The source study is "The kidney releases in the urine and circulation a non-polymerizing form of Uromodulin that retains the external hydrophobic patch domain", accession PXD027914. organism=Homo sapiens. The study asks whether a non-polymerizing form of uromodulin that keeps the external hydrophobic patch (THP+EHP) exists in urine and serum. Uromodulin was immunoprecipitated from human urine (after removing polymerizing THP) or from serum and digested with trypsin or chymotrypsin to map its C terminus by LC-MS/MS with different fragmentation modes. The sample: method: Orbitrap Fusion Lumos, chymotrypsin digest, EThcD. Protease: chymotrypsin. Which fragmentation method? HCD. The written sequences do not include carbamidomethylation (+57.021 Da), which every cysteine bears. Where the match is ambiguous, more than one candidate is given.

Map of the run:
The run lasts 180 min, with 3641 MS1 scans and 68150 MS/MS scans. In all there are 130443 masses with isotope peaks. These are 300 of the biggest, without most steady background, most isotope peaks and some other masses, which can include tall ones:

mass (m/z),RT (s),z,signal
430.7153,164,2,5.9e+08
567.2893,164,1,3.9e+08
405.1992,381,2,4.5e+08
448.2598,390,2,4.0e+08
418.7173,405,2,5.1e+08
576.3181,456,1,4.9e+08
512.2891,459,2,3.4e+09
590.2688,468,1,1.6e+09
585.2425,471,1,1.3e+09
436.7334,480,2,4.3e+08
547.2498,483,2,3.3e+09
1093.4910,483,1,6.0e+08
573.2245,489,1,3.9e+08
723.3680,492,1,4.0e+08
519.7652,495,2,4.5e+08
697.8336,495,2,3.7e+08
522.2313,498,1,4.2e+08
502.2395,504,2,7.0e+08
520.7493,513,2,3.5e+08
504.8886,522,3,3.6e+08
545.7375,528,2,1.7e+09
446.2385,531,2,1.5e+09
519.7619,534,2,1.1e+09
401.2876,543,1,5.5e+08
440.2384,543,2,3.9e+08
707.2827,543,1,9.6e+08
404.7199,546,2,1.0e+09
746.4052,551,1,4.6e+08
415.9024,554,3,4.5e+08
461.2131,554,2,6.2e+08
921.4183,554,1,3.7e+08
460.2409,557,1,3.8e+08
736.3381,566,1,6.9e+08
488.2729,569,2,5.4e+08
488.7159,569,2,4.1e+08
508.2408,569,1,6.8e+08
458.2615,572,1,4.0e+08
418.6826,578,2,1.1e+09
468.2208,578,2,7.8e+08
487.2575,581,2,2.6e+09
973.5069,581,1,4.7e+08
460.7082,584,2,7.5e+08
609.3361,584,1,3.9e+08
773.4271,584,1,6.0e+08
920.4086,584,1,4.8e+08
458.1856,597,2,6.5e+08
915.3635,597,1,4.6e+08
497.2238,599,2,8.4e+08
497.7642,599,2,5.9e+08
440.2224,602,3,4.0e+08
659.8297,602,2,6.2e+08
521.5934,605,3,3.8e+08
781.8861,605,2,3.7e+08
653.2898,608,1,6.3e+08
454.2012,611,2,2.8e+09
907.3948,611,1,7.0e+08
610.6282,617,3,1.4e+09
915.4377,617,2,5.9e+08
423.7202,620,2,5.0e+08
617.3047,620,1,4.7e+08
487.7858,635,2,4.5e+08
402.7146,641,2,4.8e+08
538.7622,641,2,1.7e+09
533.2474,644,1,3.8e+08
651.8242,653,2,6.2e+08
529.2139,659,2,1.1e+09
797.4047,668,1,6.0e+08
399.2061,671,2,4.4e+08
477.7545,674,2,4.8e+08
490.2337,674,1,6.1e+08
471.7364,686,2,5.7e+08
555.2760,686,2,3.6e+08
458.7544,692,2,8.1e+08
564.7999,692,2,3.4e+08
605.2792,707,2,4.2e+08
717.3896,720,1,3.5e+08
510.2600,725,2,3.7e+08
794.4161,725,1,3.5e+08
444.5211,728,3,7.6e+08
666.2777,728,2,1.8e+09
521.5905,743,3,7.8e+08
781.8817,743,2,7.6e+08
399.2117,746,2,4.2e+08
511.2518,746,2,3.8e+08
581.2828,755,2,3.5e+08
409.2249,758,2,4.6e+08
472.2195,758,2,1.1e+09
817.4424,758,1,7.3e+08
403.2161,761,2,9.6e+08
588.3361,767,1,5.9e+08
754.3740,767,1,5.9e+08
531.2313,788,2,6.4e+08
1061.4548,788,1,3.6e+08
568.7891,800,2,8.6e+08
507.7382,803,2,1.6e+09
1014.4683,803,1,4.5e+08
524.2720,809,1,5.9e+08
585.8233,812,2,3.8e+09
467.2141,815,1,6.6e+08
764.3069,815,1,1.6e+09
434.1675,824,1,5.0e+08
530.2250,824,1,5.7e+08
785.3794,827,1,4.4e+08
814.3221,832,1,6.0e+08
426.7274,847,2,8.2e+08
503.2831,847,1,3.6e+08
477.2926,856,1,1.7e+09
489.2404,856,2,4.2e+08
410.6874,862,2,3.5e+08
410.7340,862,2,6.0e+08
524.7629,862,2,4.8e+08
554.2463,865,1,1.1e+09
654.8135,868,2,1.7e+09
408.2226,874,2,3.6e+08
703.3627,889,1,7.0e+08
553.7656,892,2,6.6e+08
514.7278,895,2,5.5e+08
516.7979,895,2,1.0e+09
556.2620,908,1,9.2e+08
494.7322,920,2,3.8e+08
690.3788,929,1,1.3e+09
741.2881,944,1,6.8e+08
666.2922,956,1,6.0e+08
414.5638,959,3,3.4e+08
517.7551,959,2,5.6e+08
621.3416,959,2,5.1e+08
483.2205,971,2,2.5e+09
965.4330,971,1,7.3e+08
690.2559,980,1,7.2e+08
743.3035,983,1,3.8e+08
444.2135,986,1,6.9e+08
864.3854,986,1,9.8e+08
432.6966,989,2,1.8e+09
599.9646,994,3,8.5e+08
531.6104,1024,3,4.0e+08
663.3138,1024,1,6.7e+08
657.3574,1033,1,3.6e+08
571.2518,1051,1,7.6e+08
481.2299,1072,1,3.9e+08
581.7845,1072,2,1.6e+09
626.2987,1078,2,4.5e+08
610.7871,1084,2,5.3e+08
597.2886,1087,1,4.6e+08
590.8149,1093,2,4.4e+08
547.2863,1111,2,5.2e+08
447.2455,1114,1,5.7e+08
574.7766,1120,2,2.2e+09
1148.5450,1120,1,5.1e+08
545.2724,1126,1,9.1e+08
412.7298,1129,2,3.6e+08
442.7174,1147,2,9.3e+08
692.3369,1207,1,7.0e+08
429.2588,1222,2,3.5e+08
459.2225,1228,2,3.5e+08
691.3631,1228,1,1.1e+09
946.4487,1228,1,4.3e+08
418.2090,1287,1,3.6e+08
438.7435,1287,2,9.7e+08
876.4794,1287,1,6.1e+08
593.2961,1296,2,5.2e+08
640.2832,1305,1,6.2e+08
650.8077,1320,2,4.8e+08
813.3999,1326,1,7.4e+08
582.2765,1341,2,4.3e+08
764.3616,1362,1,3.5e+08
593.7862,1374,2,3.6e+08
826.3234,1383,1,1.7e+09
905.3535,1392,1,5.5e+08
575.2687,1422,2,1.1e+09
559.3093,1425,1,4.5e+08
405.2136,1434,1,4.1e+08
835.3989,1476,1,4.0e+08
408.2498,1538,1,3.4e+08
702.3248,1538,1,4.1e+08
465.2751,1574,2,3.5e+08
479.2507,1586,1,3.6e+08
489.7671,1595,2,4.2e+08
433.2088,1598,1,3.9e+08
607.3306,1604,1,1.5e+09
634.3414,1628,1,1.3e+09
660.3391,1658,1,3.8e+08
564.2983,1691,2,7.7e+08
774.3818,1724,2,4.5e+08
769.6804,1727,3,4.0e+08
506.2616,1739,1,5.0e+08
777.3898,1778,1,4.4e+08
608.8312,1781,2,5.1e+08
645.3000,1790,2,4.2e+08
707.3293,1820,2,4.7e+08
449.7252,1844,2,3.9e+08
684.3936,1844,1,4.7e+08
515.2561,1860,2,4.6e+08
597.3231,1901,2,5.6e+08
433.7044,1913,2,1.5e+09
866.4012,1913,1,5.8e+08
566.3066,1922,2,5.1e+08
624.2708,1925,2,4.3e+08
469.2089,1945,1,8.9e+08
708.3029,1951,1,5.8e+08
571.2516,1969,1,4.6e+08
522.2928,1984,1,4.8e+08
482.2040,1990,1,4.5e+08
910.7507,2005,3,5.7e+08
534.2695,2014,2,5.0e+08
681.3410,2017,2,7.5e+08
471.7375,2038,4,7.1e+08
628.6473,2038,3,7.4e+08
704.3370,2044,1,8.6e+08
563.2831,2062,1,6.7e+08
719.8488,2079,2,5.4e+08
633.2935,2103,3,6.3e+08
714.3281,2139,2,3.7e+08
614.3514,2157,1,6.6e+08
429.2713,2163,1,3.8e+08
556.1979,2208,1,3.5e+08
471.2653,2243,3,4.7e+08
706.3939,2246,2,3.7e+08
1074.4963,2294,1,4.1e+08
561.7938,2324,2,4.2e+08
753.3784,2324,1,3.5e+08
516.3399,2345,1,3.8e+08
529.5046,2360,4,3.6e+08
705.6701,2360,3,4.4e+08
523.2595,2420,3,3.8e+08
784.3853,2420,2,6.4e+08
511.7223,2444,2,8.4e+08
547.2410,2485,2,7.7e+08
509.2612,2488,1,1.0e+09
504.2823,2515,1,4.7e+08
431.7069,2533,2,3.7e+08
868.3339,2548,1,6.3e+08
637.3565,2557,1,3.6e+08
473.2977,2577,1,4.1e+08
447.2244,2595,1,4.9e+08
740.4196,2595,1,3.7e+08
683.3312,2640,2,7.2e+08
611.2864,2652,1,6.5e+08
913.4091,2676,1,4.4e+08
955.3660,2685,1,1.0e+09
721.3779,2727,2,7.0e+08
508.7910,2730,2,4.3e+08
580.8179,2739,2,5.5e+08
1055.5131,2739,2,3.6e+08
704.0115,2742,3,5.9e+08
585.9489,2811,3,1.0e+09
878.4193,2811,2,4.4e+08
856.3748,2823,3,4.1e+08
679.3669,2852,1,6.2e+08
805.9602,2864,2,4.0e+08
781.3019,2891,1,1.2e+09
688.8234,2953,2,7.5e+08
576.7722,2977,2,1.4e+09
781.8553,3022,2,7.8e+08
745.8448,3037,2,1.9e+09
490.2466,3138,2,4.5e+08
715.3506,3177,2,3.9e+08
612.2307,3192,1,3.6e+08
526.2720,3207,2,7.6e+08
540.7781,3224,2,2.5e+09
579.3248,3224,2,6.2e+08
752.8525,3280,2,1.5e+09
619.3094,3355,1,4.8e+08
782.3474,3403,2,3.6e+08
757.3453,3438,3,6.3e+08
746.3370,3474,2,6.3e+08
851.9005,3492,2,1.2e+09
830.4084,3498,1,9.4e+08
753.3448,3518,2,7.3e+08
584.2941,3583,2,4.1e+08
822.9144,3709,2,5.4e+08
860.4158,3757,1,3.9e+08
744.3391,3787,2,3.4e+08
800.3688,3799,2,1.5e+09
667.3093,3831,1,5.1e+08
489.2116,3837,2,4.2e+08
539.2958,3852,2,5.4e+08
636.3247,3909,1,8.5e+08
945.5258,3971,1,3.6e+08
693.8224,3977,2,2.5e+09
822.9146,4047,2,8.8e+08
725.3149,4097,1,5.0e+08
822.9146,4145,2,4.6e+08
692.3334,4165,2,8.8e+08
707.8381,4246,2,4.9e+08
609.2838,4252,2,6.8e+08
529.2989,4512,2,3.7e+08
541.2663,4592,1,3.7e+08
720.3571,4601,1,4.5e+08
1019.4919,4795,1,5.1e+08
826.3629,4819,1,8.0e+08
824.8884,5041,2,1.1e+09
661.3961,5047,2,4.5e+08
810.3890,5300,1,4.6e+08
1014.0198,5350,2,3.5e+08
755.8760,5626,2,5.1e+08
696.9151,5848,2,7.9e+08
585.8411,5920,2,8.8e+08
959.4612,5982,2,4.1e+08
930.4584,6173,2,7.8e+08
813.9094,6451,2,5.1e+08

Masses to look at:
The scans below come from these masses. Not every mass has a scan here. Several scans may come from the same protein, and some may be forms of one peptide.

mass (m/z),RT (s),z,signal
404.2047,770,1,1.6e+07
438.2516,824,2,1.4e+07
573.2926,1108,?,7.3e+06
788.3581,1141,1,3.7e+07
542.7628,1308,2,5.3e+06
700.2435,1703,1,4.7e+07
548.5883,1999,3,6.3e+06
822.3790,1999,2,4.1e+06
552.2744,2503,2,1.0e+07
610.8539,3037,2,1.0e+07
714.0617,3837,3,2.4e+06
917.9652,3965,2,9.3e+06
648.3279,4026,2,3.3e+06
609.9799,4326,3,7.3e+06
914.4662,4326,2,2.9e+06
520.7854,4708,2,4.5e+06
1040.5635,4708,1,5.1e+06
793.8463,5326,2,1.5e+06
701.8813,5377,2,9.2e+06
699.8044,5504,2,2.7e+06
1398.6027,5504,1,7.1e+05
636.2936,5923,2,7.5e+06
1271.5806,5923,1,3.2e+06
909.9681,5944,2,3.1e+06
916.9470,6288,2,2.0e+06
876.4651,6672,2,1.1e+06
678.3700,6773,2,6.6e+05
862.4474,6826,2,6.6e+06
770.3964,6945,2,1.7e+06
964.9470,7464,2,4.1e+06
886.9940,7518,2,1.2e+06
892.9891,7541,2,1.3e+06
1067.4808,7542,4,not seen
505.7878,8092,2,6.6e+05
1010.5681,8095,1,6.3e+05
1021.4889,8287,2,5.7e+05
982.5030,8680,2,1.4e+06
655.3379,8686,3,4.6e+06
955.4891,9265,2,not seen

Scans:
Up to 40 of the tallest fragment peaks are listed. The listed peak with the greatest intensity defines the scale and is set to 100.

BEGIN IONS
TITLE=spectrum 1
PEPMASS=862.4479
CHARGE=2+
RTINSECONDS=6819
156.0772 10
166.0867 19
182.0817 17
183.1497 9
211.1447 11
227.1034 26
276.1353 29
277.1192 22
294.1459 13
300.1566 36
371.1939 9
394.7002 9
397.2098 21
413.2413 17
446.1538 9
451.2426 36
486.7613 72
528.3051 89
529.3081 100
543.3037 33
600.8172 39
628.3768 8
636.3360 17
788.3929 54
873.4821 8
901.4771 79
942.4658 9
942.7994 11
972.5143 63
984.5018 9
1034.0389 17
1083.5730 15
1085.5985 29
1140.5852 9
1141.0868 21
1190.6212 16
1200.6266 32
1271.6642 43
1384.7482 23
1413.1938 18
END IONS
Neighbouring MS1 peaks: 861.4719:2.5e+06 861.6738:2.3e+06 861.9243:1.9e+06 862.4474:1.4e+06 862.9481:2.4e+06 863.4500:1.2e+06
Fragment ions: 182.0817 = y1, 788.3929 = b7, 901.4771 = b8, 451.2426 = b8^2, 972.5143 = b9, 486.7613 = b9^2, 1085.5985 = b10, 543.3037 = b10^2, 1200.6266 = b11, 600.8172 = b11^2, 1271.6642 = b12, 636.3360 = b12^2, 1384.7482 = b13, 873.4821 = a8, 300.1566 = internal-ALD, 371.1939 = internal-ALDA, 413.2413 = internal-IALD
Peptide matches:
1. RSTQDTVIALDALSAY (prob. 0.99)

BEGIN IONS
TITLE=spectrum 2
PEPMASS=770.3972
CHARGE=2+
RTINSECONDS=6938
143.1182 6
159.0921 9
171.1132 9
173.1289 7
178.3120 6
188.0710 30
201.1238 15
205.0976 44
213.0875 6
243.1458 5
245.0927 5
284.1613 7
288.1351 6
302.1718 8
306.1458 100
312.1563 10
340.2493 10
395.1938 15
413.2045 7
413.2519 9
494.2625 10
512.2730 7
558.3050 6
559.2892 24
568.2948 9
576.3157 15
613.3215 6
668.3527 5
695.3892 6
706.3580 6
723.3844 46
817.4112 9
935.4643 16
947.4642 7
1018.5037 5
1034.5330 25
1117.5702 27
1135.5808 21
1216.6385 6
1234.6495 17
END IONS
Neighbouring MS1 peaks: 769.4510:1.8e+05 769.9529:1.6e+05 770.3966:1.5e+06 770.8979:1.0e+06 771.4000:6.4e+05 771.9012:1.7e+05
Fragment ions: 205.0976 = y1, 306.1458 = y2, 817.4112 = y7, 171.1132 = b2, 413.2519 = b4, 576.3157 = b5, 723.3844 = b6, 935.4643 = b8, 1034.5330 = b9, 1135.5808 = b10, 568.2948 = b10^2, 1234.6495 = b11, 668.3527 = b12^2, 288.1351 = y2-H2O, 558.3050 = b5-H2O, 559.2892 = b5-NH3, 706.3580 = b6-NH3, 1117.5702 = b10-H2O, 1216.6385 = b11-H2O, 143.1182 = a2, 695.3892 = a6, 173.1289 = internal-VT-CO, 201.1238 = internal-VT, 213.0875 = internal-PD, 243.1458 = internal-NK, 284.1613 = internal-TVT-H2O, 302.1718 = internal-TVT, 312.1563 = internal-PDV, 413.2045 = internal-PDVT, 512.2730 = internal-PDVTV, 613.3215 = internal-PDVTVT, 159.0921 = immonium W
Peptide matches:
1. VANKYFPDVTVTW (prob. 0.99)

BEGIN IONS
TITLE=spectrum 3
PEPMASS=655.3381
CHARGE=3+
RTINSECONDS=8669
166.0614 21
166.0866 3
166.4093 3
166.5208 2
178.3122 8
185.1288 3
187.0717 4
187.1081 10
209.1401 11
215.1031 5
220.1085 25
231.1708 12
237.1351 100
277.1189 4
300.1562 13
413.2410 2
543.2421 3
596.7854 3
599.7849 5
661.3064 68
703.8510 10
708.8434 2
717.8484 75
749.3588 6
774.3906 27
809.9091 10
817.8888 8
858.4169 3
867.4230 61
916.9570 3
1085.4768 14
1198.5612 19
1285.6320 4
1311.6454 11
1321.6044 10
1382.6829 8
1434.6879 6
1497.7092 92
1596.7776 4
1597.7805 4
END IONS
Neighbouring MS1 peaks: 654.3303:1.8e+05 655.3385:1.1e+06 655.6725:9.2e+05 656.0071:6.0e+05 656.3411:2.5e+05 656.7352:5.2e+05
Fragment ions: 231.1708 = y2, 237.1351 = b2, 596.7854 = b10^2, 1321.6044 = b11, 661.3064 = b11^2, 1434.6879 = b12, 717.8484 = b12^2, 774.3906 = b13^2, 809.9091 = b14^2, 867.4230 = b15^2, 916.9570 = b16^2, 708.8434 = b12-H2O^2, 858.4169 = b15-H2O^2, 209.1401 = a2, 185.1288 = internal-LA, 187.0717 = internal-AD, 187.1081 = internal-DV-CO, 215.1031 = internal-DV, 300.1562 = internal-LAD, 413.2410 = internal-ILAD
Peptide matches:
1. VHPDLDRETEEILADVL (prob. 0.99)

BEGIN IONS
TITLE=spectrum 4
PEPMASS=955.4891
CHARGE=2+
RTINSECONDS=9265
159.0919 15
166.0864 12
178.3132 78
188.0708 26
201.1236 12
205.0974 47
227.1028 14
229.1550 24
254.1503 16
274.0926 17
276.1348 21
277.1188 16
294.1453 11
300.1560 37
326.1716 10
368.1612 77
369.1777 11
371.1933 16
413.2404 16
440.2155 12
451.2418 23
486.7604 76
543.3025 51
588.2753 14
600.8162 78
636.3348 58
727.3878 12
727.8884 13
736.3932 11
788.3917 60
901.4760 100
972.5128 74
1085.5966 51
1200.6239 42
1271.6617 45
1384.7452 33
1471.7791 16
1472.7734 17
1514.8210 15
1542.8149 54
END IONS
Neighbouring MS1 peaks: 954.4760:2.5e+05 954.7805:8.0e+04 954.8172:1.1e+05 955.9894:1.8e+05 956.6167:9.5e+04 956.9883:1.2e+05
Compared with scan 1, this peptide measures about 186.08 Da heavier. Shared peaks include scan 1's b9^2, b10, b10^2, b11, b11^2, b12, b12^2 and b13. Moved by the same mass: scan 1's y1 to 368.1612 (y2 here).
Fragment ions: 205.0974 = y1, 368.1612 = y2, 588.2753 = b5, 788.3917 = b7, 901.4760 = b8, 451.2418 = b8^2, 972.5128 = b9, 486.7604 = b9^2, 1085.5966 = b10, 543.3025 = b10^2, 1200.6239 = b11, 600.8162 = b11^2, 1271.6617 = b12, 636.3348 = b12^2, 1384.7452 = b13, 1471.7791 = b14, 736.3932 = b14^2, 1542.8149 = b15, 727.3878 = b14-H2O^2, 1514.8210 = a15, 201.1236 = internal-TV, 300.1560 = internal-ALD, 371.1933 = internal-ALDA, 413.2404 = internal-IALD, 159.0919 = immonium W, 727.8884 = b14-H2O^2+i, 1472.7734 = b14+i
Peptide matches:
1. RSTQDTVIALDALSAYW (prob. 0.99)

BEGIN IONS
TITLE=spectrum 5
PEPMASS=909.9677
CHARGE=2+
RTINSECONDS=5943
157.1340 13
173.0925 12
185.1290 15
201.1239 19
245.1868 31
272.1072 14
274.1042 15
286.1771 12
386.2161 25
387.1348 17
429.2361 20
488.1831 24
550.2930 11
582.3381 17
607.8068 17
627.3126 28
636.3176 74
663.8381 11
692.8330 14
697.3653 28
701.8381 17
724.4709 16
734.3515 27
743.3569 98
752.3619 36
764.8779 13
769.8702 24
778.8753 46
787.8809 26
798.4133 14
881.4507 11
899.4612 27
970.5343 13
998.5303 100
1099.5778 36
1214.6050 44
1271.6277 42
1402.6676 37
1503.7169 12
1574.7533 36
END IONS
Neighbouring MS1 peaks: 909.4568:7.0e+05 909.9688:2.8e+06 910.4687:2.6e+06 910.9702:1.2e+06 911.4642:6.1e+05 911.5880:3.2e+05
Fragment ions: 245.1868 = y2, 386.2161 = b3, 582.3381 = b5, 697.3653 = b6, 798.4133 = b7, 899.4612 = b8, 998.5303 = b9, 1099.5778 = b10, 550.2930 = b10^2, 1214.6050 = b11, 607.8068 = b11^2, 1271.6277 = b12, 636.3176 = b12^2, 1402.6676 = b13, 701.8381 = b13^2, 1503.7169 = b14, 752.3619 = b14^2, 1574.7533 = b15, 787.8809 = b15^2, 881.4507 = b8-H2O, 627.3126 = b12-H2O^2, 692.8330 = b13-H2O^2, 743.3569 = b14-H2O^2, 778.8753 = b15-H2O^2, 970.5343 = a9, 157.1340 = internal-AI-CO, 173.0925 = internal-TA, 185.1290 = internal-AI, 201.1239 = internal-TV, 274.1042 = internal-TDG, 286.1771 = internal-TAI
Peptide matches:
1. TQRPVDTTVTDGMTAIL (prob. 0.99)

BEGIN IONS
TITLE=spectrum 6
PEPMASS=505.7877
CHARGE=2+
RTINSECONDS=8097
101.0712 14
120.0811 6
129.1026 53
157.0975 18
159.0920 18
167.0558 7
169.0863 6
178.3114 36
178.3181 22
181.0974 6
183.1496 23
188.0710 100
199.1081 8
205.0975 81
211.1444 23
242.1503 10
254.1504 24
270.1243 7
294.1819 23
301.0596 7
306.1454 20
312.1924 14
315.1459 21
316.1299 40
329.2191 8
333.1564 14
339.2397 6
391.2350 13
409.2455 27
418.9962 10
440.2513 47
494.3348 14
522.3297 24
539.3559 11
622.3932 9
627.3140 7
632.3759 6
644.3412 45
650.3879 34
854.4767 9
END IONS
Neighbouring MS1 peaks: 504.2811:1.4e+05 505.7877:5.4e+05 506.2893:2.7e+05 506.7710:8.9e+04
Fragment ions: 205.0975 = y1, 333.1564 = y2, 644.3412 = y5, 854.4767 = y7, 157.0975 = b2, 254.1504 = b3, 315.1459 = y2-H2O, 316.1299 = y2-NH3, 627.3140 = y5-NH3, 129.1026 = a2, 294.1819 = internal-LPT-H2O, 312.1924 = internal-LPT, 409.2455 = internal-PLPT, 440.2513 = internal-PTLQ, 522.3297 = internal-PLPTL, 650.3879 = internal-PLPTLQ, 101.0712 = immonium Q, 159.0920 = immonium W
Peptide matches:
1. GVPLPTLQW (prob. 0.99)

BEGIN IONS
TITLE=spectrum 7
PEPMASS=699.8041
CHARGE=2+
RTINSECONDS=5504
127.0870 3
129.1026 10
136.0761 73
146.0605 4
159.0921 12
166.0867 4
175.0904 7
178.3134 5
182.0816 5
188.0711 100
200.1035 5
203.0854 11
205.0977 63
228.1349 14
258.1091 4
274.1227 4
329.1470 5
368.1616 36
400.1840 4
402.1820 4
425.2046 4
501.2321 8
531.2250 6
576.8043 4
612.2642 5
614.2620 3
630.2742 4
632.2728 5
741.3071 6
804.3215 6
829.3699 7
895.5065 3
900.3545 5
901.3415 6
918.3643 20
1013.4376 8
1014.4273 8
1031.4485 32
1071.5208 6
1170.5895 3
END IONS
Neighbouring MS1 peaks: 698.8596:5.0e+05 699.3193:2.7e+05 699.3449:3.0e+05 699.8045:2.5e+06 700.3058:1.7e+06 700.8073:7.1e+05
Fragment ions: 205.0977 = y1, 368.1616 = y2, 203.0854 = b2, 274.1227 = b3, 402.1820 = b4, 531.2250 = b5, 632.2728 = b6, 804.3215 = b8, 918.3643 = b9, 1031.4485 = b10, 614.2620 = b6-H2O, 900.3545 = b9-H2O, 901.3415 = b9-NH3, 1013.4376 = b10-H2O, 1014.4273 = b10-NH3, 175.0904 = a2, 200.1035 = internal-AQ, 228.1349 = internal-NL, 258.1091 = internal-QE, 329.1470 = internal-AQE, 400.1840 = internal-GDNL, 136.0761 = immonium Y, 159.0921 = immonium W
Peptide matches:
1. AMAQETGDNLYW (prob. 0.99)

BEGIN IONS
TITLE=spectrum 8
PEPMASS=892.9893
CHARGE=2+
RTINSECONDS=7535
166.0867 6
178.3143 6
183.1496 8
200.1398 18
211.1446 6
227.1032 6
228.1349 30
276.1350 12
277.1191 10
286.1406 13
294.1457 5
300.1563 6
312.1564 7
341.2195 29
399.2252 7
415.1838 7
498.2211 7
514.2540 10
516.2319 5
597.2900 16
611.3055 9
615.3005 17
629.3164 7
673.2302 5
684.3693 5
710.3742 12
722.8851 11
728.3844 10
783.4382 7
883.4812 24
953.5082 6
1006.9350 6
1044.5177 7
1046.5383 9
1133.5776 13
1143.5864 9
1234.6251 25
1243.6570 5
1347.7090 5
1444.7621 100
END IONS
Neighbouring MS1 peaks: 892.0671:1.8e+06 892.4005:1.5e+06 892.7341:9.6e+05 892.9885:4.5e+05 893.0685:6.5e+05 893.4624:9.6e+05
Fragment ions: 883.4812 = y7, 1046.5383 = y8, 1133.5776 = y9, 1234.6251 = y10, 1347.7090 = y11, 1444.7621 = y12, 722.8851 = y12^2, 228.1349 = b2, 341.2195 = b3, 200.1398 = a2, 183.1496 = internal-LP-CO, 211.1446 = internal-LP, 399.2252 = internal-PITS
Peptide matches:
1. NLLPITSYPRPQVTW (prob. 0.99)

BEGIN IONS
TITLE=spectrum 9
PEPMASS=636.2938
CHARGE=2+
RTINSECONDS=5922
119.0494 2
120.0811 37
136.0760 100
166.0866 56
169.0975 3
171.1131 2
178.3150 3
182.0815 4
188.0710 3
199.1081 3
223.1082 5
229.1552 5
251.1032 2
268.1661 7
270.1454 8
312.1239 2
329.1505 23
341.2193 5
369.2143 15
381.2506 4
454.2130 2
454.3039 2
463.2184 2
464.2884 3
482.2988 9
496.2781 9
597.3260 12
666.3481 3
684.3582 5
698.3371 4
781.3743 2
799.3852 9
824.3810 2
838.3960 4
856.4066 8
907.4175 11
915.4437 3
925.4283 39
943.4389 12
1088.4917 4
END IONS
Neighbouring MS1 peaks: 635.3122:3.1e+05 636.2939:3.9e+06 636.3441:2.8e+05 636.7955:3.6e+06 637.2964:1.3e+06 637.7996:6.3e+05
Fragment ions: 166.0866 = y1, 329.1505 = y2, 199.1081 = b2, 270.1454 = b3, 369.2143 = b4, 482.2988 = b5, 597.3260 = b6, 684.3582 = b7, 799.3852 = b8, 856.4066 = b9, 943.4389 = b10, 464.2884 = b5-H2O, 666.3481 = b7-H2O, 781.3743 = b8-H2O, 838.3960 = b9-H2O, 925.4283 = b10-H2O, 1088.4917 = b11-H2O, 171.1131 = a2, 341.2193 = a4, 454.3039 = a5, 915.4437 = a10, 169.0975 = internal-PA, 223.1082 = internal-SY-CO, 251.1032 = internal-SY, 268.1661 = internal-PAV, 381.2506 = internal-PAVL, 496.2781 = internal-PAVLD, 120.0811 = immonium F, 136.0760 = immonium Y
Peptide matches:
1. TPAVLDSDGSYF (prob. 0.95)

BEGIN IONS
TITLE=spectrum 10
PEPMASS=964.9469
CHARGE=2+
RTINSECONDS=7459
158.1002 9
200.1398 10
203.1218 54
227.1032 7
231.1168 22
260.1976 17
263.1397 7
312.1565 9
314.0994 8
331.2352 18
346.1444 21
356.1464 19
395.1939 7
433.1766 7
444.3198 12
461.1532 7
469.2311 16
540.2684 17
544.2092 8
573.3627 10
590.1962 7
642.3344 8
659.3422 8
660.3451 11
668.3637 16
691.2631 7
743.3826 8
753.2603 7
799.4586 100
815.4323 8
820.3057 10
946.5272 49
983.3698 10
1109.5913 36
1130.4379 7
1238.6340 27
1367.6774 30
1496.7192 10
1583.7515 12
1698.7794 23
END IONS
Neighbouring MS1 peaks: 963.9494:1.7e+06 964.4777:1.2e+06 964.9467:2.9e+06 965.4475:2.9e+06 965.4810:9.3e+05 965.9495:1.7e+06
Fragment ions: 260.1976 = y2, 331.2352 = y3, 444.3198 = y4, 573.3627 = y5, 799.4586 = y7, 946.5272 = y8, 1109.5913 = y9, 1238.6340 = y10, 1367.6774 = y11, 1496.7192 = y12, 1583.7515 = y13, 1698.7794 = y14, 231.1168 = b2, 346.1444 = b3, 433.1766 = b4, 691.2631 = b6, 820.3057 = b7, 983.3698 = b8, 1130.4379 = b9, 544.2092 = b5-H2O, 203.1218 = a2, 200.1398 = internal-AK, 227.1032 = internal-PE, 356.1464 = internal-PEE, 461.1532 = internal-DSEE, 469.2311 = internal-PEEI, 540.2684 = internal-PEEIA, 668.3637 = internal-PEEIAK
Peptide matches:
1. MVDSEEEYFPEEIAKL (prob. 0.99)

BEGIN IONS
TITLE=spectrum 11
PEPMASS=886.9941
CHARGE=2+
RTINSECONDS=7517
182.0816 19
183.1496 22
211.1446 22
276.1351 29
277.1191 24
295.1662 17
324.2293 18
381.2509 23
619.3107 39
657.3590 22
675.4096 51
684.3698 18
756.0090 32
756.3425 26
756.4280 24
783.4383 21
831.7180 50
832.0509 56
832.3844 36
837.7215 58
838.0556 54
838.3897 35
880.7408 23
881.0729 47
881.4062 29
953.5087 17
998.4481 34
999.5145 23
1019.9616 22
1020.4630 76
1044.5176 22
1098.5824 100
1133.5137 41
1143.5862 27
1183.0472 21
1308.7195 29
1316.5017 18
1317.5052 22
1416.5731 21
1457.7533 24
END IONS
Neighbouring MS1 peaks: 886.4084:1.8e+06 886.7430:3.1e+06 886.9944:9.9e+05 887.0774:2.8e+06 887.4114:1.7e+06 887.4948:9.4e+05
Fragment ions: 182.0816 = y1, 295.1662 = y2, 675.4096 = y6, 657.3590 = b6, 756.4280 = b7, 999.5145 = b9, 1098.5824 = b10, 1308.7195 = b12, 324.2293 = internal-PIL, 381.2509 = internal-PILG
Peptide matches:
1. KQETAVVENVPILGLY (prob. 0.90)

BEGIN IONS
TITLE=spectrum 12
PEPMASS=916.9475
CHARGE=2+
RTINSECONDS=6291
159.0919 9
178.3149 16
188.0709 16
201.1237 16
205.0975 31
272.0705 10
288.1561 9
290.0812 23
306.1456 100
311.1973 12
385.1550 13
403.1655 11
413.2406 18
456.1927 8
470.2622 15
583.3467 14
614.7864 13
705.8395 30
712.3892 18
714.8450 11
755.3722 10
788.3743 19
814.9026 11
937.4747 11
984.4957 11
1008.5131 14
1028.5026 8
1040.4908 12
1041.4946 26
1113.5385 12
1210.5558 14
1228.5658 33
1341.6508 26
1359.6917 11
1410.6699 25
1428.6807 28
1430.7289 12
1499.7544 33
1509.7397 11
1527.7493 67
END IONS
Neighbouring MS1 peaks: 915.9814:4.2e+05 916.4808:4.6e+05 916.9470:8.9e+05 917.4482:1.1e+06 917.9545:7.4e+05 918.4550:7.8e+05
Fragment ions: 205.0975 = y1, 306.1456 = y2, 1359.6917 = y12, 1430.7289 = y13, 290.0812 = b2, 403.1655 = b3, 788.3743 = b7, 984.4957 = b9, 1113.5385 = b10, 1228.5658 = b11, 614.7864 = b11^2, 1341.6508 = b12, 1428.6807 = b13, 714.8450 = b13^2, 1527.7493 = b14, 814.9026 = b15^2, 272.0705 = b2-H2O, 385.1550 = b3-H2O, 456.1927 = b4-H2O, 1210.5558 = b11-H2O, 1410.6699 = b13-H2O, 705.8395 = b13-H2O^2, 1509.7397 = b14-H2O, 755.3722 = b14-H2O^2, 1499.7544 = a14, 201.1237 = internal-LS, 288.1561 = internal-SVT, 159.0919 = immonium W
Peptide matches:
1. ECIASARPVEDLSVTW (prob. 0.99)

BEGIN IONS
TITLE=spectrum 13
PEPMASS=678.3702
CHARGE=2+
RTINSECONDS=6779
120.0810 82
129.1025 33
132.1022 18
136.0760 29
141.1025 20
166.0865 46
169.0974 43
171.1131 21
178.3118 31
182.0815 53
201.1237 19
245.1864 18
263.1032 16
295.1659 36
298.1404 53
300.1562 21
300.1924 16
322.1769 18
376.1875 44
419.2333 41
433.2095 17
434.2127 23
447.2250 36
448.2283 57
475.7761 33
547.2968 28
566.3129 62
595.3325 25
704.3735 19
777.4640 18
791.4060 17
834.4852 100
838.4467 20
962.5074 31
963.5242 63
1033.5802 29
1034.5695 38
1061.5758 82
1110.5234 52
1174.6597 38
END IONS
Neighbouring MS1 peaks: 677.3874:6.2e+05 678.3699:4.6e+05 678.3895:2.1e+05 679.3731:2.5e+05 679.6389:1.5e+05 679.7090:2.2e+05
Fragment ions: 182.0815 = y1, 295.1659 = y2, 777.4640 = y7, 834.4852 = y8, 963.5242 = y9, 1034.5695 = y10, 566.3129 = y11^2, 322.1769 = b3, 962.5074 = b10, 1061.5758 = b11, 1174.6597 = b12, 376.1875 = b4-NH3, 1033.5802 = a11, 141.1025 = internal-PA-CO, 169.0974 = internal-PA, 298.1404 = internal-PAE, 136.0760 = immonium Y
Peptide matches:
1. [Gln->pyro-Glu]-QIPAEGGGRIVLY (prob. 0.99)

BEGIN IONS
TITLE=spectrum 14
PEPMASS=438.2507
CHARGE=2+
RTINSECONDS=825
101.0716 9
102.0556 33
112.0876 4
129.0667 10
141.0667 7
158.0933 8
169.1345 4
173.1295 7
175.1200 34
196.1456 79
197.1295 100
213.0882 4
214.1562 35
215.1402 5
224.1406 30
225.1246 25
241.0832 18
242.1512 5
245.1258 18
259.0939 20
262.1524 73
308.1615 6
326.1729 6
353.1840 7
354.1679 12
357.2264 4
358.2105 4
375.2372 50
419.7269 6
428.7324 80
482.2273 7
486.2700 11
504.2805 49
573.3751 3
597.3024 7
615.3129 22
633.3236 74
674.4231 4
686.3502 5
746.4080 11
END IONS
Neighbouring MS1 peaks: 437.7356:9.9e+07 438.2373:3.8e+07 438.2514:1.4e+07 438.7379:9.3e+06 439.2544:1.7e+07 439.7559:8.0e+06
Fragment ions: 573.3751 = y5, 674.4231 = y6, 112.0876 = immonium R-NH3
Peptide matches:
1. NSTIRVVS (prob. 0.40)
2. QIGTTLRS (prob. 0.10)
The evidence is split between these peptides.

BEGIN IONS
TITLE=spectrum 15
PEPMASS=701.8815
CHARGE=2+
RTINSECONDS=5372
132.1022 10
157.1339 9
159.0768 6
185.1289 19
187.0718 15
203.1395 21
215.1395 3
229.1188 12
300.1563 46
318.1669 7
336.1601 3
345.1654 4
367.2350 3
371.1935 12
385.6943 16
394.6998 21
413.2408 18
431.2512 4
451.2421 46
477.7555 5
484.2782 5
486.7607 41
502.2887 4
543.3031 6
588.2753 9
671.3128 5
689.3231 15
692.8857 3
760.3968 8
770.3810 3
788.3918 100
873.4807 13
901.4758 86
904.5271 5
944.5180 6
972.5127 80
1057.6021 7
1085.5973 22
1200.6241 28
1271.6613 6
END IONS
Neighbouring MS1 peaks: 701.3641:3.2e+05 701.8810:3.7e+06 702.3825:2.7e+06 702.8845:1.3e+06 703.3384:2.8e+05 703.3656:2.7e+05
Against scan 1, this peptide measures about 321.13 Da lighter. The peaks in common include scan 1's b8, b8^2, b9, b9^2, b10, b10^2, b11 and b12.
Fragment ions: 132.1022 = y1, 203.1395 = y2, 318.1669 = y3, 431.2512 = y4, 502.2887 = y5, 588.2753 = b5, 689.3231 = b6, 345.1654 = b6^2, 788.3918 = b7, 394.6998 = b7^2, 901.4758 = b8, 451.2421 = b8^2, 972.5127 = b9, 486.7607 = b9^2, 1085.5973 = b10, 543.3031 = b10^2, 1200.6241 = b11, 1271.6613 = b12, 185.1289 = y2-H2O, 300.1563 = y3-H2O, 413.2408 = y4-H2O, 484.2782 = y5-H2O, 671.3128 = b6-H2O, 336.1601 = b6-H2O^2, 770.3810 = b7-H2O, 385.6943 = b7-H2O^2, 477.7555 = b9-H2O^2, 760.3968 = a7, 873.4807 = a8, 944.5180 = a9, 1057.6021 = a10, 159.0768 = internal-DA-CO, 187.0718 = internal-DA, 229.1188 = internal-LD, 371.1935 = internal-ALDA
Peptide matches:
1. RSTQDTVIALDAL (prob. 0.99)

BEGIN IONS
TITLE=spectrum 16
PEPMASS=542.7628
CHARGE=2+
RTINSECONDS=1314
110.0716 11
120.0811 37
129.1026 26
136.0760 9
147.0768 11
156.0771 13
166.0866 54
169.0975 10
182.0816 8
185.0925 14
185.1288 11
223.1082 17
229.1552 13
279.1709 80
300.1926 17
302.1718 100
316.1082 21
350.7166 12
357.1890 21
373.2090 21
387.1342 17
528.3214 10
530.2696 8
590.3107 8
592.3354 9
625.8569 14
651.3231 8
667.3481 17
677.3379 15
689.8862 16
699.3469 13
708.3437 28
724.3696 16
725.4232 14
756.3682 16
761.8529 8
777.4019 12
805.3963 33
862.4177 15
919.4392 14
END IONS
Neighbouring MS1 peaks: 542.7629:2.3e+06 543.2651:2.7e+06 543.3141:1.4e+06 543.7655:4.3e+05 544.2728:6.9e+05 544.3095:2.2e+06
Fragment ions: 166.0866 = y1, 223.1082 = y2, 530.2696 = b5, 677.3379 = b6, 805.3963 = b7, 862.4177 = b8, 919.4392 = b9, 777.4019 = a7, 120.0811 = immonium F
Peptide matches:
1. TRQGSFQGGF (prob. 0.99)

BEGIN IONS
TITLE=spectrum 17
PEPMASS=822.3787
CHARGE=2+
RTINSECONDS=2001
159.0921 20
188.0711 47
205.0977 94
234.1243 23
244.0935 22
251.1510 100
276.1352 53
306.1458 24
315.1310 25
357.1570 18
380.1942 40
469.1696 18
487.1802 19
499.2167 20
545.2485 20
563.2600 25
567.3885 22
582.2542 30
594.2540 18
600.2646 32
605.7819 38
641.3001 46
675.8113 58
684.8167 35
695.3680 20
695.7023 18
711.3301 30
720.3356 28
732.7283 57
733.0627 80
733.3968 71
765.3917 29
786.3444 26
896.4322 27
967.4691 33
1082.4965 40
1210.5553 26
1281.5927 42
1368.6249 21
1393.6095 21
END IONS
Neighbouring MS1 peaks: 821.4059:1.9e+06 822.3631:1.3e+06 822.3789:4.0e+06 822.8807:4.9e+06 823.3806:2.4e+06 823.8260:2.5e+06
Fragment ions: 205.0977 = y1, 276.1352 = y2, 1393.6095 = y13, 251.1510 = b2, 380.1942 = b3, 765.3917 = b7, 896.4322 = b8, 967.4691 = b9, 1082.4965 = b10, 1210.5553 = b11, 605.7819 = b11^2, 1281.5927 = b12, 641.3001 = b12^2, 1368.6249 = b13, 684.8167 = b13^2, 720.3356 = b14^2, 675.8113 = b13-H2O^2, 711.3301 = b14-H2O^2, 244.0935 = internal-DQ, 315.1310 = internal-ADQ, 159.0921 = immonium W
Peptide matches:
1. LHEGKAEMADQASAW (prob. 0.99)

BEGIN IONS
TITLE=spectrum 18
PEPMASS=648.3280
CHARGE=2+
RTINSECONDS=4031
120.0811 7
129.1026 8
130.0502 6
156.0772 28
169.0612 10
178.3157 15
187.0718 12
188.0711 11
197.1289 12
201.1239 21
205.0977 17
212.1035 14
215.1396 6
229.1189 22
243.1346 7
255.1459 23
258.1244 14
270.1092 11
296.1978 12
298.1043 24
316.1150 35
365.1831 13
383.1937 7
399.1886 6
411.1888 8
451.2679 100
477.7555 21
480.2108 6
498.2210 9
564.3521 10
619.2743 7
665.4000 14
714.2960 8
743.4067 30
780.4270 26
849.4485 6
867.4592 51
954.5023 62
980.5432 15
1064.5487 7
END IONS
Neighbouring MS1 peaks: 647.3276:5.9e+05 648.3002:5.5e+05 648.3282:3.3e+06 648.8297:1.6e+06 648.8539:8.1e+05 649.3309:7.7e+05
Fragment ions: 156.0772 = y1, 255.1459 = y2, 451.2679 = y4, 564.3521 = y5, 665.4000 = y6, 780.4270 = y7, 867.4592 = y8, 980.5432 = y9, 187.0718 = b2, 316.1150 = b3, 849.4485 = y8-H2O, 169.0612 = b2-H2O, 298.1043 = b3-H2O, 411.1888 = b4-H2O, 498.2210 = b5-H2O, 714.2960 = b7-H2O, 197.1289 = internal-PV, 201.1239 = internal-LS, 215.1396 = internal-TI, 243.1346 = internal-EL, 296.1978 = internal-PVV
Peptide matches:
1. EGELSDTIPVVH (prob. 0.99)

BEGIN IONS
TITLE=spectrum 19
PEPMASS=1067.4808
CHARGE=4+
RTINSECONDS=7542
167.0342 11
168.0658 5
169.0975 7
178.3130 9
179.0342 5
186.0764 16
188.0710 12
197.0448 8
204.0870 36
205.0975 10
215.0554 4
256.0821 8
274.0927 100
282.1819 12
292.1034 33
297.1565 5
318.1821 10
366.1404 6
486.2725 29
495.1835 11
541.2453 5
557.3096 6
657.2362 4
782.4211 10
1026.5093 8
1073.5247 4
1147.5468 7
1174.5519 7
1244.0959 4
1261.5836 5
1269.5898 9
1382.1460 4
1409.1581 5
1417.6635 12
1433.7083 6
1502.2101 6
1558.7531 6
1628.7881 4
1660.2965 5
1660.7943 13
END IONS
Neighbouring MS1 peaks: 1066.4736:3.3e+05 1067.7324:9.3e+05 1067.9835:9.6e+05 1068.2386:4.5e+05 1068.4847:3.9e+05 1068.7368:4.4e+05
Fragment ions: none made
Peptide matches: not identified

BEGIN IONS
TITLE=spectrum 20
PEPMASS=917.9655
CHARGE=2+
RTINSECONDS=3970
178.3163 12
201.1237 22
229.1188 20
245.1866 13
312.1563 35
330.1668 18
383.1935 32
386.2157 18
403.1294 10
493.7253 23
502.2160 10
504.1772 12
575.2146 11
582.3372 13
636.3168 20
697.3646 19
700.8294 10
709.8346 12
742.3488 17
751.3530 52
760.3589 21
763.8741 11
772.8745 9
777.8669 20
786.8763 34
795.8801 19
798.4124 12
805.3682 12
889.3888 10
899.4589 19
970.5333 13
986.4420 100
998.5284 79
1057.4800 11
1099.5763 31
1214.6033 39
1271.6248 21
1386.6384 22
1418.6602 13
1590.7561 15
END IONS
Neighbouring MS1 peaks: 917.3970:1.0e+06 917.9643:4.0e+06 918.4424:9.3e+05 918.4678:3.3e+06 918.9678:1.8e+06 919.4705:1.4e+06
Compared with scan 5, this peptide measures about 16.00 Da heavier. Shared peaks include scan 5's b7, b8, b9, b10, b11, b12, b12^2 and y2. Shifted by that mass, divided by the ion's charge: scan 5's b13 to 1418.6602, b13^2 to 709.8346, b14^2 to 760.3589, b15 to 1590.7561, b15^2 to 795.8801.
Fragment ions: 245.1866 = y2, 386.2157 = b3, 582.3372 = b5, 697.3646 = b6, 798.4124 = b7, 899.4589 = b8, 998.5284 = b9, 1099.5763 = b10, 1214.6033 = b11, 1271.6248 = b12, 636.3168 = b12^2, 1418.6602 = b13, 709.8346 = b13^2, 760.3589 = b14^2, 1590.7561 = b15, 795.8801 = b15^2, 700.8294 = b13-H2O^2, 751.3530 = b14-H2O^2, 786.8763 = b15-H2O^2, 970.5333 = a9, 201.1237 = internal-TV, 312.1563 = internal-PVD
Peptide matches:
1. TQRPVDTTVTDGM[Oxidation]TAIL (prob. 0.99)

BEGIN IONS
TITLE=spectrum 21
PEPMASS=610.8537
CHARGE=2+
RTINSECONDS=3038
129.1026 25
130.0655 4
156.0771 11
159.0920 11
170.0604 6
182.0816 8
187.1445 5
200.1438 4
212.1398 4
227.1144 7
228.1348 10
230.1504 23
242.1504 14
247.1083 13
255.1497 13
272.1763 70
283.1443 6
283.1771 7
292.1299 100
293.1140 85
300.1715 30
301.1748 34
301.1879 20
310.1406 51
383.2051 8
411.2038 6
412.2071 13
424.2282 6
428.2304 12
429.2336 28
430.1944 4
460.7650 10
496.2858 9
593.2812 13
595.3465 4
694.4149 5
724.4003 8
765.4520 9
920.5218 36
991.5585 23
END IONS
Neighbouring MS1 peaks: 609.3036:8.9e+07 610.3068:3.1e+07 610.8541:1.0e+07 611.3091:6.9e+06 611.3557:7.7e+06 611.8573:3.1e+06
Fragment ions: 156.0771 = y1, 227.1144 = y2, 383.2051 = y4, 496.2858 = y5, 724.4003 = y7, 920.5218 = y9, 460.7650 = y9^2, 991.5585 = y10, 230.1504 = b2, 301.1879 = b3, 212.1398 = b2-H2O, 283.1771 = b3-H2O, 228.1348 = internal-GVA, 595.3465 = internal-PVDLLG
Peptide matches:
1. TKAPVDLLGVAH (prob. 0.99)

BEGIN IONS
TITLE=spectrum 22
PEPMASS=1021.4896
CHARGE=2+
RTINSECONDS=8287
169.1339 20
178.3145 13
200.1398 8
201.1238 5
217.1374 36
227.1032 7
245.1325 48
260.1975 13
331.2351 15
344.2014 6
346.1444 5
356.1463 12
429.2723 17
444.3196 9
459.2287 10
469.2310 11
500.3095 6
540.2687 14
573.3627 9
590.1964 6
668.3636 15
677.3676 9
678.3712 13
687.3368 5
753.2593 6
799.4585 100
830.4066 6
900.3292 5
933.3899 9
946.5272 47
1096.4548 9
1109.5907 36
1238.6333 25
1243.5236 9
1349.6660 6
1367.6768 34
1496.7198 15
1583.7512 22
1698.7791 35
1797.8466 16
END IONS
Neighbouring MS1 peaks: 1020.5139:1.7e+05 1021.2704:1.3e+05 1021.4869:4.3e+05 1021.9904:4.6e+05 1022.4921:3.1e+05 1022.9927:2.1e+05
Compared with scan 10, this peptide measures about 113.09 Da heavier. Shared peaks include scan 10's y7, y8, y9, y10, y11, y12, y13 and y14. Moved by the same mass: that scan's b2 to 344.2014 (b3 here), b3 to 459.2287 (b4 here), b7 to 933.3899 (b8 here), b8 to 1096.4548 (b9 here), b9 to 1243.5236 (b10 here).
Fragment ions: 260.1975 = y2, 331.2351 = y3, 444.3196 = y4, 573.3627 = y5, 799.4585 = y7, 946.5272 = y8, 1109.5907 = y9, 1238.6333 = y10, 1367.6768 = y11, 1496.7198 = y12, 1583.7512 = y13, 1698.7791 = y14, 1797.8466 = y15, 245.1325 = b2, 344.2014 = b3, 459.2287 = b4, 933.3899 = b8, 1096.4548 = b9, 1243.5236 = b10, 1349.6660 = y11-H2O, 217.1374 = a2, 200.1398 = internal-AK, 227.1032 = internal-PE, 346.1444 = internal-MVD, 356.1463 = internal-PEE, 469.2310 = internal-PEEI, 540.2687 = internal-PEEIA, 668.3636 = internal-PEEIAK
Peptide matches:
1. LMVDSEEEYFPEEIAKL (prob. 0.99)

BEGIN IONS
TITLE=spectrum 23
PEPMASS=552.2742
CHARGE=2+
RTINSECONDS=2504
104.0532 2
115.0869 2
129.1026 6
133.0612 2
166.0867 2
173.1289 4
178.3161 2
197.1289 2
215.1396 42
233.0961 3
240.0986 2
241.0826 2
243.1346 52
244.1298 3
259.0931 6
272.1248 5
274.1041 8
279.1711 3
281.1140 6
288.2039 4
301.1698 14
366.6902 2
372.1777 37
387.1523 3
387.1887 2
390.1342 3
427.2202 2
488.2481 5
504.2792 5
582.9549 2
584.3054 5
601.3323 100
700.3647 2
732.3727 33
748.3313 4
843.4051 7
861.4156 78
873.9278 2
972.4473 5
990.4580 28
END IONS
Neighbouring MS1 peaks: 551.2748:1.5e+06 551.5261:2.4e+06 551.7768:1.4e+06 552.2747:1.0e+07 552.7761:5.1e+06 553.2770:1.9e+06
Fragment ions: 288.2039 = y2, 504.2792 = y4, 601.3323 = y5, 301.1698 = y5^2, 732.3727 = y6, 366.6902 = y6^2, 861.4156 = y7, 990.4580 = y8, 243.1346 = b2, 372.1777 = b3, 972.4473 = b8, 244.1298 = y4-NH3^2, 584.3054 = y5-NH3, 843.4051 = y7-H2O, 215.1396 = a2, 241.0826 = internal-EE-H2O, 259.0931 = internal-EE, 390.1342 = internal-EEM, 104.0532 = immonium M
Peptide matches:
1. IEEMPSERL (prob. 0.99)

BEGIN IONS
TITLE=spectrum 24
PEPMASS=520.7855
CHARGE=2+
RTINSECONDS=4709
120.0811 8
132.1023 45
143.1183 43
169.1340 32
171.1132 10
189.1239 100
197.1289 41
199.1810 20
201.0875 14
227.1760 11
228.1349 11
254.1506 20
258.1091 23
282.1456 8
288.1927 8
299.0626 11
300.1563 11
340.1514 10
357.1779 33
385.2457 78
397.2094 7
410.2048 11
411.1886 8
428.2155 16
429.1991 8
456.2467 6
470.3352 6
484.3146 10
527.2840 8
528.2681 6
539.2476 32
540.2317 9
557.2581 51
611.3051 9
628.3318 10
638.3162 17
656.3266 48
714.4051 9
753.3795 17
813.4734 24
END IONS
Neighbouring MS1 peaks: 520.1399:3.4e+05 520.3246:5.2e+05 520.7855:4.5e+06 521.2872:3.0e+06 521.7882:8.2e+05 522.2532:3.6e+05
Fragment ions: 132.1023 = y1, 189.1239 = y2, 288.1927 = y3, 385.2457 = y4, 484.3146 = y5, 201.0875 = b2, 300.1563 = b3, 428.2155 = b4, 557.2581 = b5, 656.3266 = b6, 753.3795 = b7, 171.1132 = y2-H2O, 282.1456 = b3-H2O, 410.2048 = b4-H2O, 411.1886 = b4-NH3, 539.2476 = b5-H2O, 540.2317 = b5-NH3, 638.3162 = b6-H2O, 628.3318 = a6, 169.1340 = internal-VP-CO, 197.1289 = internal-VP, 228.1349 = internal-VQ, 254.1506 = internal-PVG, 258.1091 = internal-QE, 357.1779 = internal-VQE, 456.2467 = internal-VQEV
Peptide matches:
1. EAVQEVPVGL (prob. 0.99)

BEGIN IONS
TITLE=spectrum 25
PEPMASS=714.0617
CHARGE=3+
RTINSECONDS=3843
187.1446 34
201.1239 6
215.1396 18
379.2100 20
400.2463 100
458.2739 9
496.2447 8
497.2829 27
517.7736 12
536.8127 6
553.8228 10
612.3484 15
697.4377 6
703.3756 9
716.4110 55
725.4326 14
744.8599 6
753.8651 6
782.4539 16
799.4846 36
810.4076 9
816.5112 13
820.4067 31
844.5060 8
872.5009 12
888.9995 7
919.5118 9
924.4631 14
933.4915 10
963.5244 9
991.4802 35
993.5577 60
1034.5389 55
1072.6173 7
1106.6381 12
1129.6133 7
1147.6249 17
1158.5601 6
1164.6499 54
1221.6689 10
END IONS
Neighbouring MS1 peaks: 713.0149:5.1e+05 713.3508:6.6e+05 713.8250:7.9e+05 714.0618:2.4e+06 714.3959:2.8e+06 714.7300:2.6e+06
Fragment ions: none made
Peptide matches: no reliable match

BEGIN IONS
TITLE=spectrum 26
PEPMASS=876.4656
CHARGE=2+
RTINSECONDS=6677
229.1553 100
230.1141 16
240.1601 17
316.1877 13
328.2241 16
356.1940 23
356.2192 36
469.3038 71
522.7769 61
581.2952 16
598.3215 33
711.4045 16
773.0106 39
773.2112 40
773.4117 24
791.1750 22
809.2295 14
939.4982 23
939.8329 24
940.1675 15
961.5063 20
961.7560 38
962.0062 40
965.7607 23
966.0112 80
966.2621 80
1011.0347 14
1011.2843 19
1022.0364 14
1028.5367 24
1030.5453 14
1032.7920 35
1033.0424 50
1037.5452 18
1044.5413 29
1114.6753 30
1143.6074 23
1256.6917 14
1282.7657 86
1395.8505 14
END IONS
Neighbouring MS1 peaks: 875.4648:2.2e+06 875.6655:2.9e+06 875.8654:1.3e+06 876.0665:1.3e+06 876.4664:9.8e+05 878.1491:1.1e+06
Fragment ions: 773.4117 = b7, 1044.5413 = b10, 522.7769 = b10^2, 1143.6074 = b11, 1256.6917 = b12, 961.5063 = y9-H2O
Peptide matches:
1. SIAKFPEDGVVITQTF (prob. 0.30)

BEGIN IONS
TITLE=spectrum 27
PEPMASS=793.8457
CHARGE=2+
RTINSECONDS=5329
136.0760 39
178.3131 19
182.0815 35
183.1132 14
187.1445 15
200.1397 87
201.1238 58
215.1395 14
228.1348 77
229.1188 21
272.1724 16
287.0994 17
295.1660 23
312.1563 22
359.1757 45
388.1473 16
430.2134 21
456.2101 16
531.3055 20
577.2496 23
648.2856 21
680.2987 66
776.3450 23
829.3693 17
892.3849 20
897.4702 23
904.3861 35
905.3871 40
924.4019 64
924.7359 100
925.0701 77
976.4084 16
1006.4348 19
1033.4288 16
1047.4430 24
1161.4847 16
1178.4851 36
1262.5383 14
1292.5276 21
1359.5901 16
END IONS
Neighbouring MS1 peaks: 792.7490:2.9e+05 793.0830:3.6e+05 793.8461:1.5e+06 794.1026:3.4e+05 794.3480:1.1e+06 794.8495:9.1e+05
Fragment ions: 182.0815 = y1, 295.1660 = y2, 228.1348 = b2, 359.1757 = b3, 430.2134 = b4, 577.2496 = b5, 648.2856 = b6, 776.3450 = b7, 905.3871 = b8, 1006.4348 = b9, 1178.4851 = b11, 1292.5276 = b12, 200.1397 = a2, 287.0994 = internal-GDN, 388.1473 = internal-TGDN, 136.0760 = immonium Y
Peptide matches:
1. NLMAM[Oxidation]AQETGDNLY (prob. 0.99)

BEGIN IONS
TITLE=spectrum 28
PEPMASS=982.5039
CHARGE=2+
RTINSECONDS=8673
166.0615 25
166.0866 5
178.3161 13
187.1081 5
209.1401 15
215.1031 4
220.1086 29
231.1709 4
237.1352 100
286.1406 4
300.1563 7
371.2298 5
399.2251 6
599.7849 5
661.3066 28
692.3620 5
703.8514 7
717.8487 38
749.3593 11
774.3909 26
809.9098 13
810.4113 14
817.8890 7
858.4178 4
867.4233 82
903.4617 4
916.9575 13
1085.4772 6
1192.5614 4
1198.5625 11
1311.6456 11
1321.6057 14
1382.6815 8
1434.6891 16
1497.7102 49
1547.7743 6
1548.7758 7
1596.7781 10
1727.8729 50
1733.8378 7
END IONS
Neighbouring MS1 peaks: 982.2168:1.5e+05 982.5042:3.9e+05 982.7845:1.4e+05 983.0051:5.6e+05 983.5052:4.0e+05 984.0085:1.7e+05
Same neutral mass as scan 3, in a different charge state and at about the same time. Recurring here: scan 3's b11^2, b12, b12^2, b13^2, b14^2, b15^2, b16^2 and y2.
Fragment ions: 231.1709 = y2, 1727.8729 = y15, 237.1352 = b2, 1192.5614 = b10, 1321.6057 = b11, 661.3066 = b11^2, 1434.6891 = b12, 717.8487 = b12^2, 1547.7743 = b13, 774.3909 = b13^2, 809.9098 = b14^2, 1733.8378 = b15, 867.4233 = b15^2, 916.9575 = b16^2, 399.2251 = y4-H2O, 858.4178 = b15-H2O^2, 209.1401 = a2, 187.1081 = internal-DV-CO, 215.1031 = internal-DV, 286.1406 = internal-ADV, 300.1563 = internal-LAD, 810.4113 = b14^2+i, 1548.7758 = b13+i
Peptide matches:
1. VHPDLDRETEEILADVL (prob. 0.99)

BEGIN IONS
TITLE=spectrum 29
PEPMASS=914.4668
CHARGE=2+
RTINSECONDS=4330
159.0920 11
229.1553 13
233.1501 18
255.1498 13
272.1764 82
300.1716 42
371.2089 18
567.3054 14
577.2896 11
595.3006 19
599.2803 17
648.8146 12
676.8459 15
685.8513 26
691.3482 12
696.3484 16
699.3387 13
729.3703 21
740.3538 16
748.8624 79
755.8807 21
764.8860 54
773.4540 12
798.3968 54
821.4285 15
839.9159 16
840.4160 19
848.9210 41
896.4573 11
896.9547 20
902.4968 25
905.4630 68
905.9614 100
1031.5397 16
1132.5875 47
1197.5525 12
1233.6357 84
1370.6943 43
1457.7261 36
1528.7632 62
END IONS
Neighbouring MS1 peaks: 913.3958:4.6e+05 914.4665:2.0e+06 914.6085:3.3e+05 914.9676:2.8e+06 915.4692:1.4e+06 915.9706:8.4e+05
Fragment ions: 233.1501 = y2, 773.4540 = y7, 902.4968 = y8, 1031.5397 = y9, 1132.5875 = y10, 1233.6357 = y11, 1370.6943 = y12, 685.8513 = y12^2, 1457.7261 = y13, 729.3703 = y13^2, 1528.7632 = y14, 764.8860 = y14^2, 821.4285 = y15^2, 300.1716 = b2, 371.2089 = b3, 595.3006 = b5, 696.3484 = b6, 691.3482 = b12^2, 748.8624 = b13^2, 798.3968 = b14^2, 848.9210 = b15^2, 676.8459 = y12-H2O^2, 755.8807 = y14-H2O^2, 577.2896 = b5-H2O, 740.3538 = b13-NH3^2, 839.9159 = b15-H2O^2, 272.1764 = a2, 567.3054 = a5, 905.4630 = precursor-H2O^2, 905.9614 = precursor-NH3^2, 159.0920 = immonium W, 840.4160 = b15-H2O^2+i
Peptide matches:
1. WIASHTTEERGLN[Deamidated]VTL (prob. 0.99)

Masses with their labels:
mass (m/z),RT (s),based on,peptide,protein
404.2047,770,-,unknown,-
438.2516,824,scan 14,NSTIRVVS (only a guess),-
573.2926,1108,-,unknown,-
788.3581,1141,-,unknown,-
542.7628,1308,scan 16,TRQGSFQGGF,C4A (or a close relative)
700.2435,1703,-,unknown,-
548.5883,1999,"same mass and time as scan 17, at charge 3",LHEGKAEMADQASAW,C4A
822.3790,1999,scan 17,LHEGKAEMADQASAW,C4A
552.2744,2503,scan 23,IEEMPSERL,C4A (or a close relative)
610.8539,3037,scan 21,TKAPVDLLGVAH,C4A
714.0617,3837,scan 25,unknown,-
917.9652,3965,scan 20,TQRPVDTTVTDGM[Oxidation]TAIL,SDK1
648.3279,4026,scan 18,EGELSDTIPVVH,EIF6
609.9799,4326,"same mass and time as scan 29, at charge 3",WIASHTTEERGLN[Deamidated]VTL,C4A (or a close relative)
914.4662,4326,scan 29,WIASHTTEERGLN[Deamidated]VTL,C4A (or a close relative)
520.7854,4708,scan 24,EAVQEVPVGL,C4A (or a close relative)
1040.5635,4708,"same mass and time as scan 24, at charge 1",EAVQEVPVGL,C4A (or a close relative)
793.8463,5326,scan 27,NLMAM[Oxidation]AQETGDNLY,C4A (or a close relative)
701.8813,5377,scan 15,RSTQDTVIALDAL,C4A (or a close relative)
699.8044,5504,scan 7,AMAQETGDNLYW,C4A (or a close relative)
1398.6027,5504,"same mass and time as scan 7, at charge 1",AMAQETGDNLYW,C4A (or a close relative)
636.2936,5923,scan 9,TPAVLDSDGSYF,-
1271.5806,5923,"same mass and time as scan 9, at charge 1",TPAVLDSDGSYF,-
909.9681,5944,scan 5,TQRPVDTTVTDGMTAIL,SDK1
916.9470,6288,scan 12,ECIASARPVEDLSVTW,SDK1
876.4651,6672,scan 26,SIAKFPEDGVVITQTF (only a guess),"MBTPS1, if the peptide is right"
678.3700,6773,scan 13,[Gln->pyro-Glu]-QIPAEGGGRIVLY,MBTPS1
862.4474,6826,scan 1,RSTQDTVIALDALSAY,C4A (or a close relative)
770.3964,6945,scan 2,VANKYFPDVTVTW,-
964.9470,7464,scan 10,MVDSEEEYFPEEIAKL,MBTPS1
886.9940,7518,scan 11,KQETAVVENVPILGLY,MBTPS1
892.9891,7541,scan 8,NLLPITSYPRPQVTW,SDK1
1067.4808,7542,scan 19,unknown,-
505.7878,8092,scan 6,GVPLPTLQW,SDK1
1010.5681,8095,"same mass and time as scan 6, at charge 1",GVPLPTLQW,SDK1
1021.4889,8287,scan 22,LMVDSEEEYFPEEIAKL,MBTPS1
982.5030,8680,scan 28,VHPDLDRETEEILADVL,EIF6
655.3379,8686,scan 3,VHPDLDRETEEILADVL,EIF6
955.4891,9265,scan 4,RSTQDTVIALDALSAYW,C4A (or a close relative)

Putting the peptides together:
- Scans 1, 4, 7, 15, 16, 17, 21, 23, 24, 27 and 29: 11 peptides of Complement C4-A (C4A, P0C0L4). These scans cover residues 1203-1214, 1216-1230, 1274-1288, 1290-1331, 1539-1548 and 1709-1717 of its 1744 residues. 9 of the peptides could also come from a close relative.
- Scans 3, 18 and 28: 2 peptides of Eukaryotic translation initiation factor 6 (EIF6, P56537). These scans cover residues 39-50 and 117-133 of its 245 residues.
- Scans 5, 6, 8, 12 and 20: 4 peptides of Protein sidekick-1 (SDK1, Q7Z5N4). These scans cover residues 211-225, 314-329, 412-420 and 483-499 of its 2213 residues.
- Scans 10, 11, 13 and 22: 4 peptides of Membrane-bound transcription factor site-1 protease (MBTPS1, Q14703). These scans cover residues 694-710 and 816-844 of its 1052 residues. Scan 26 may belong here too.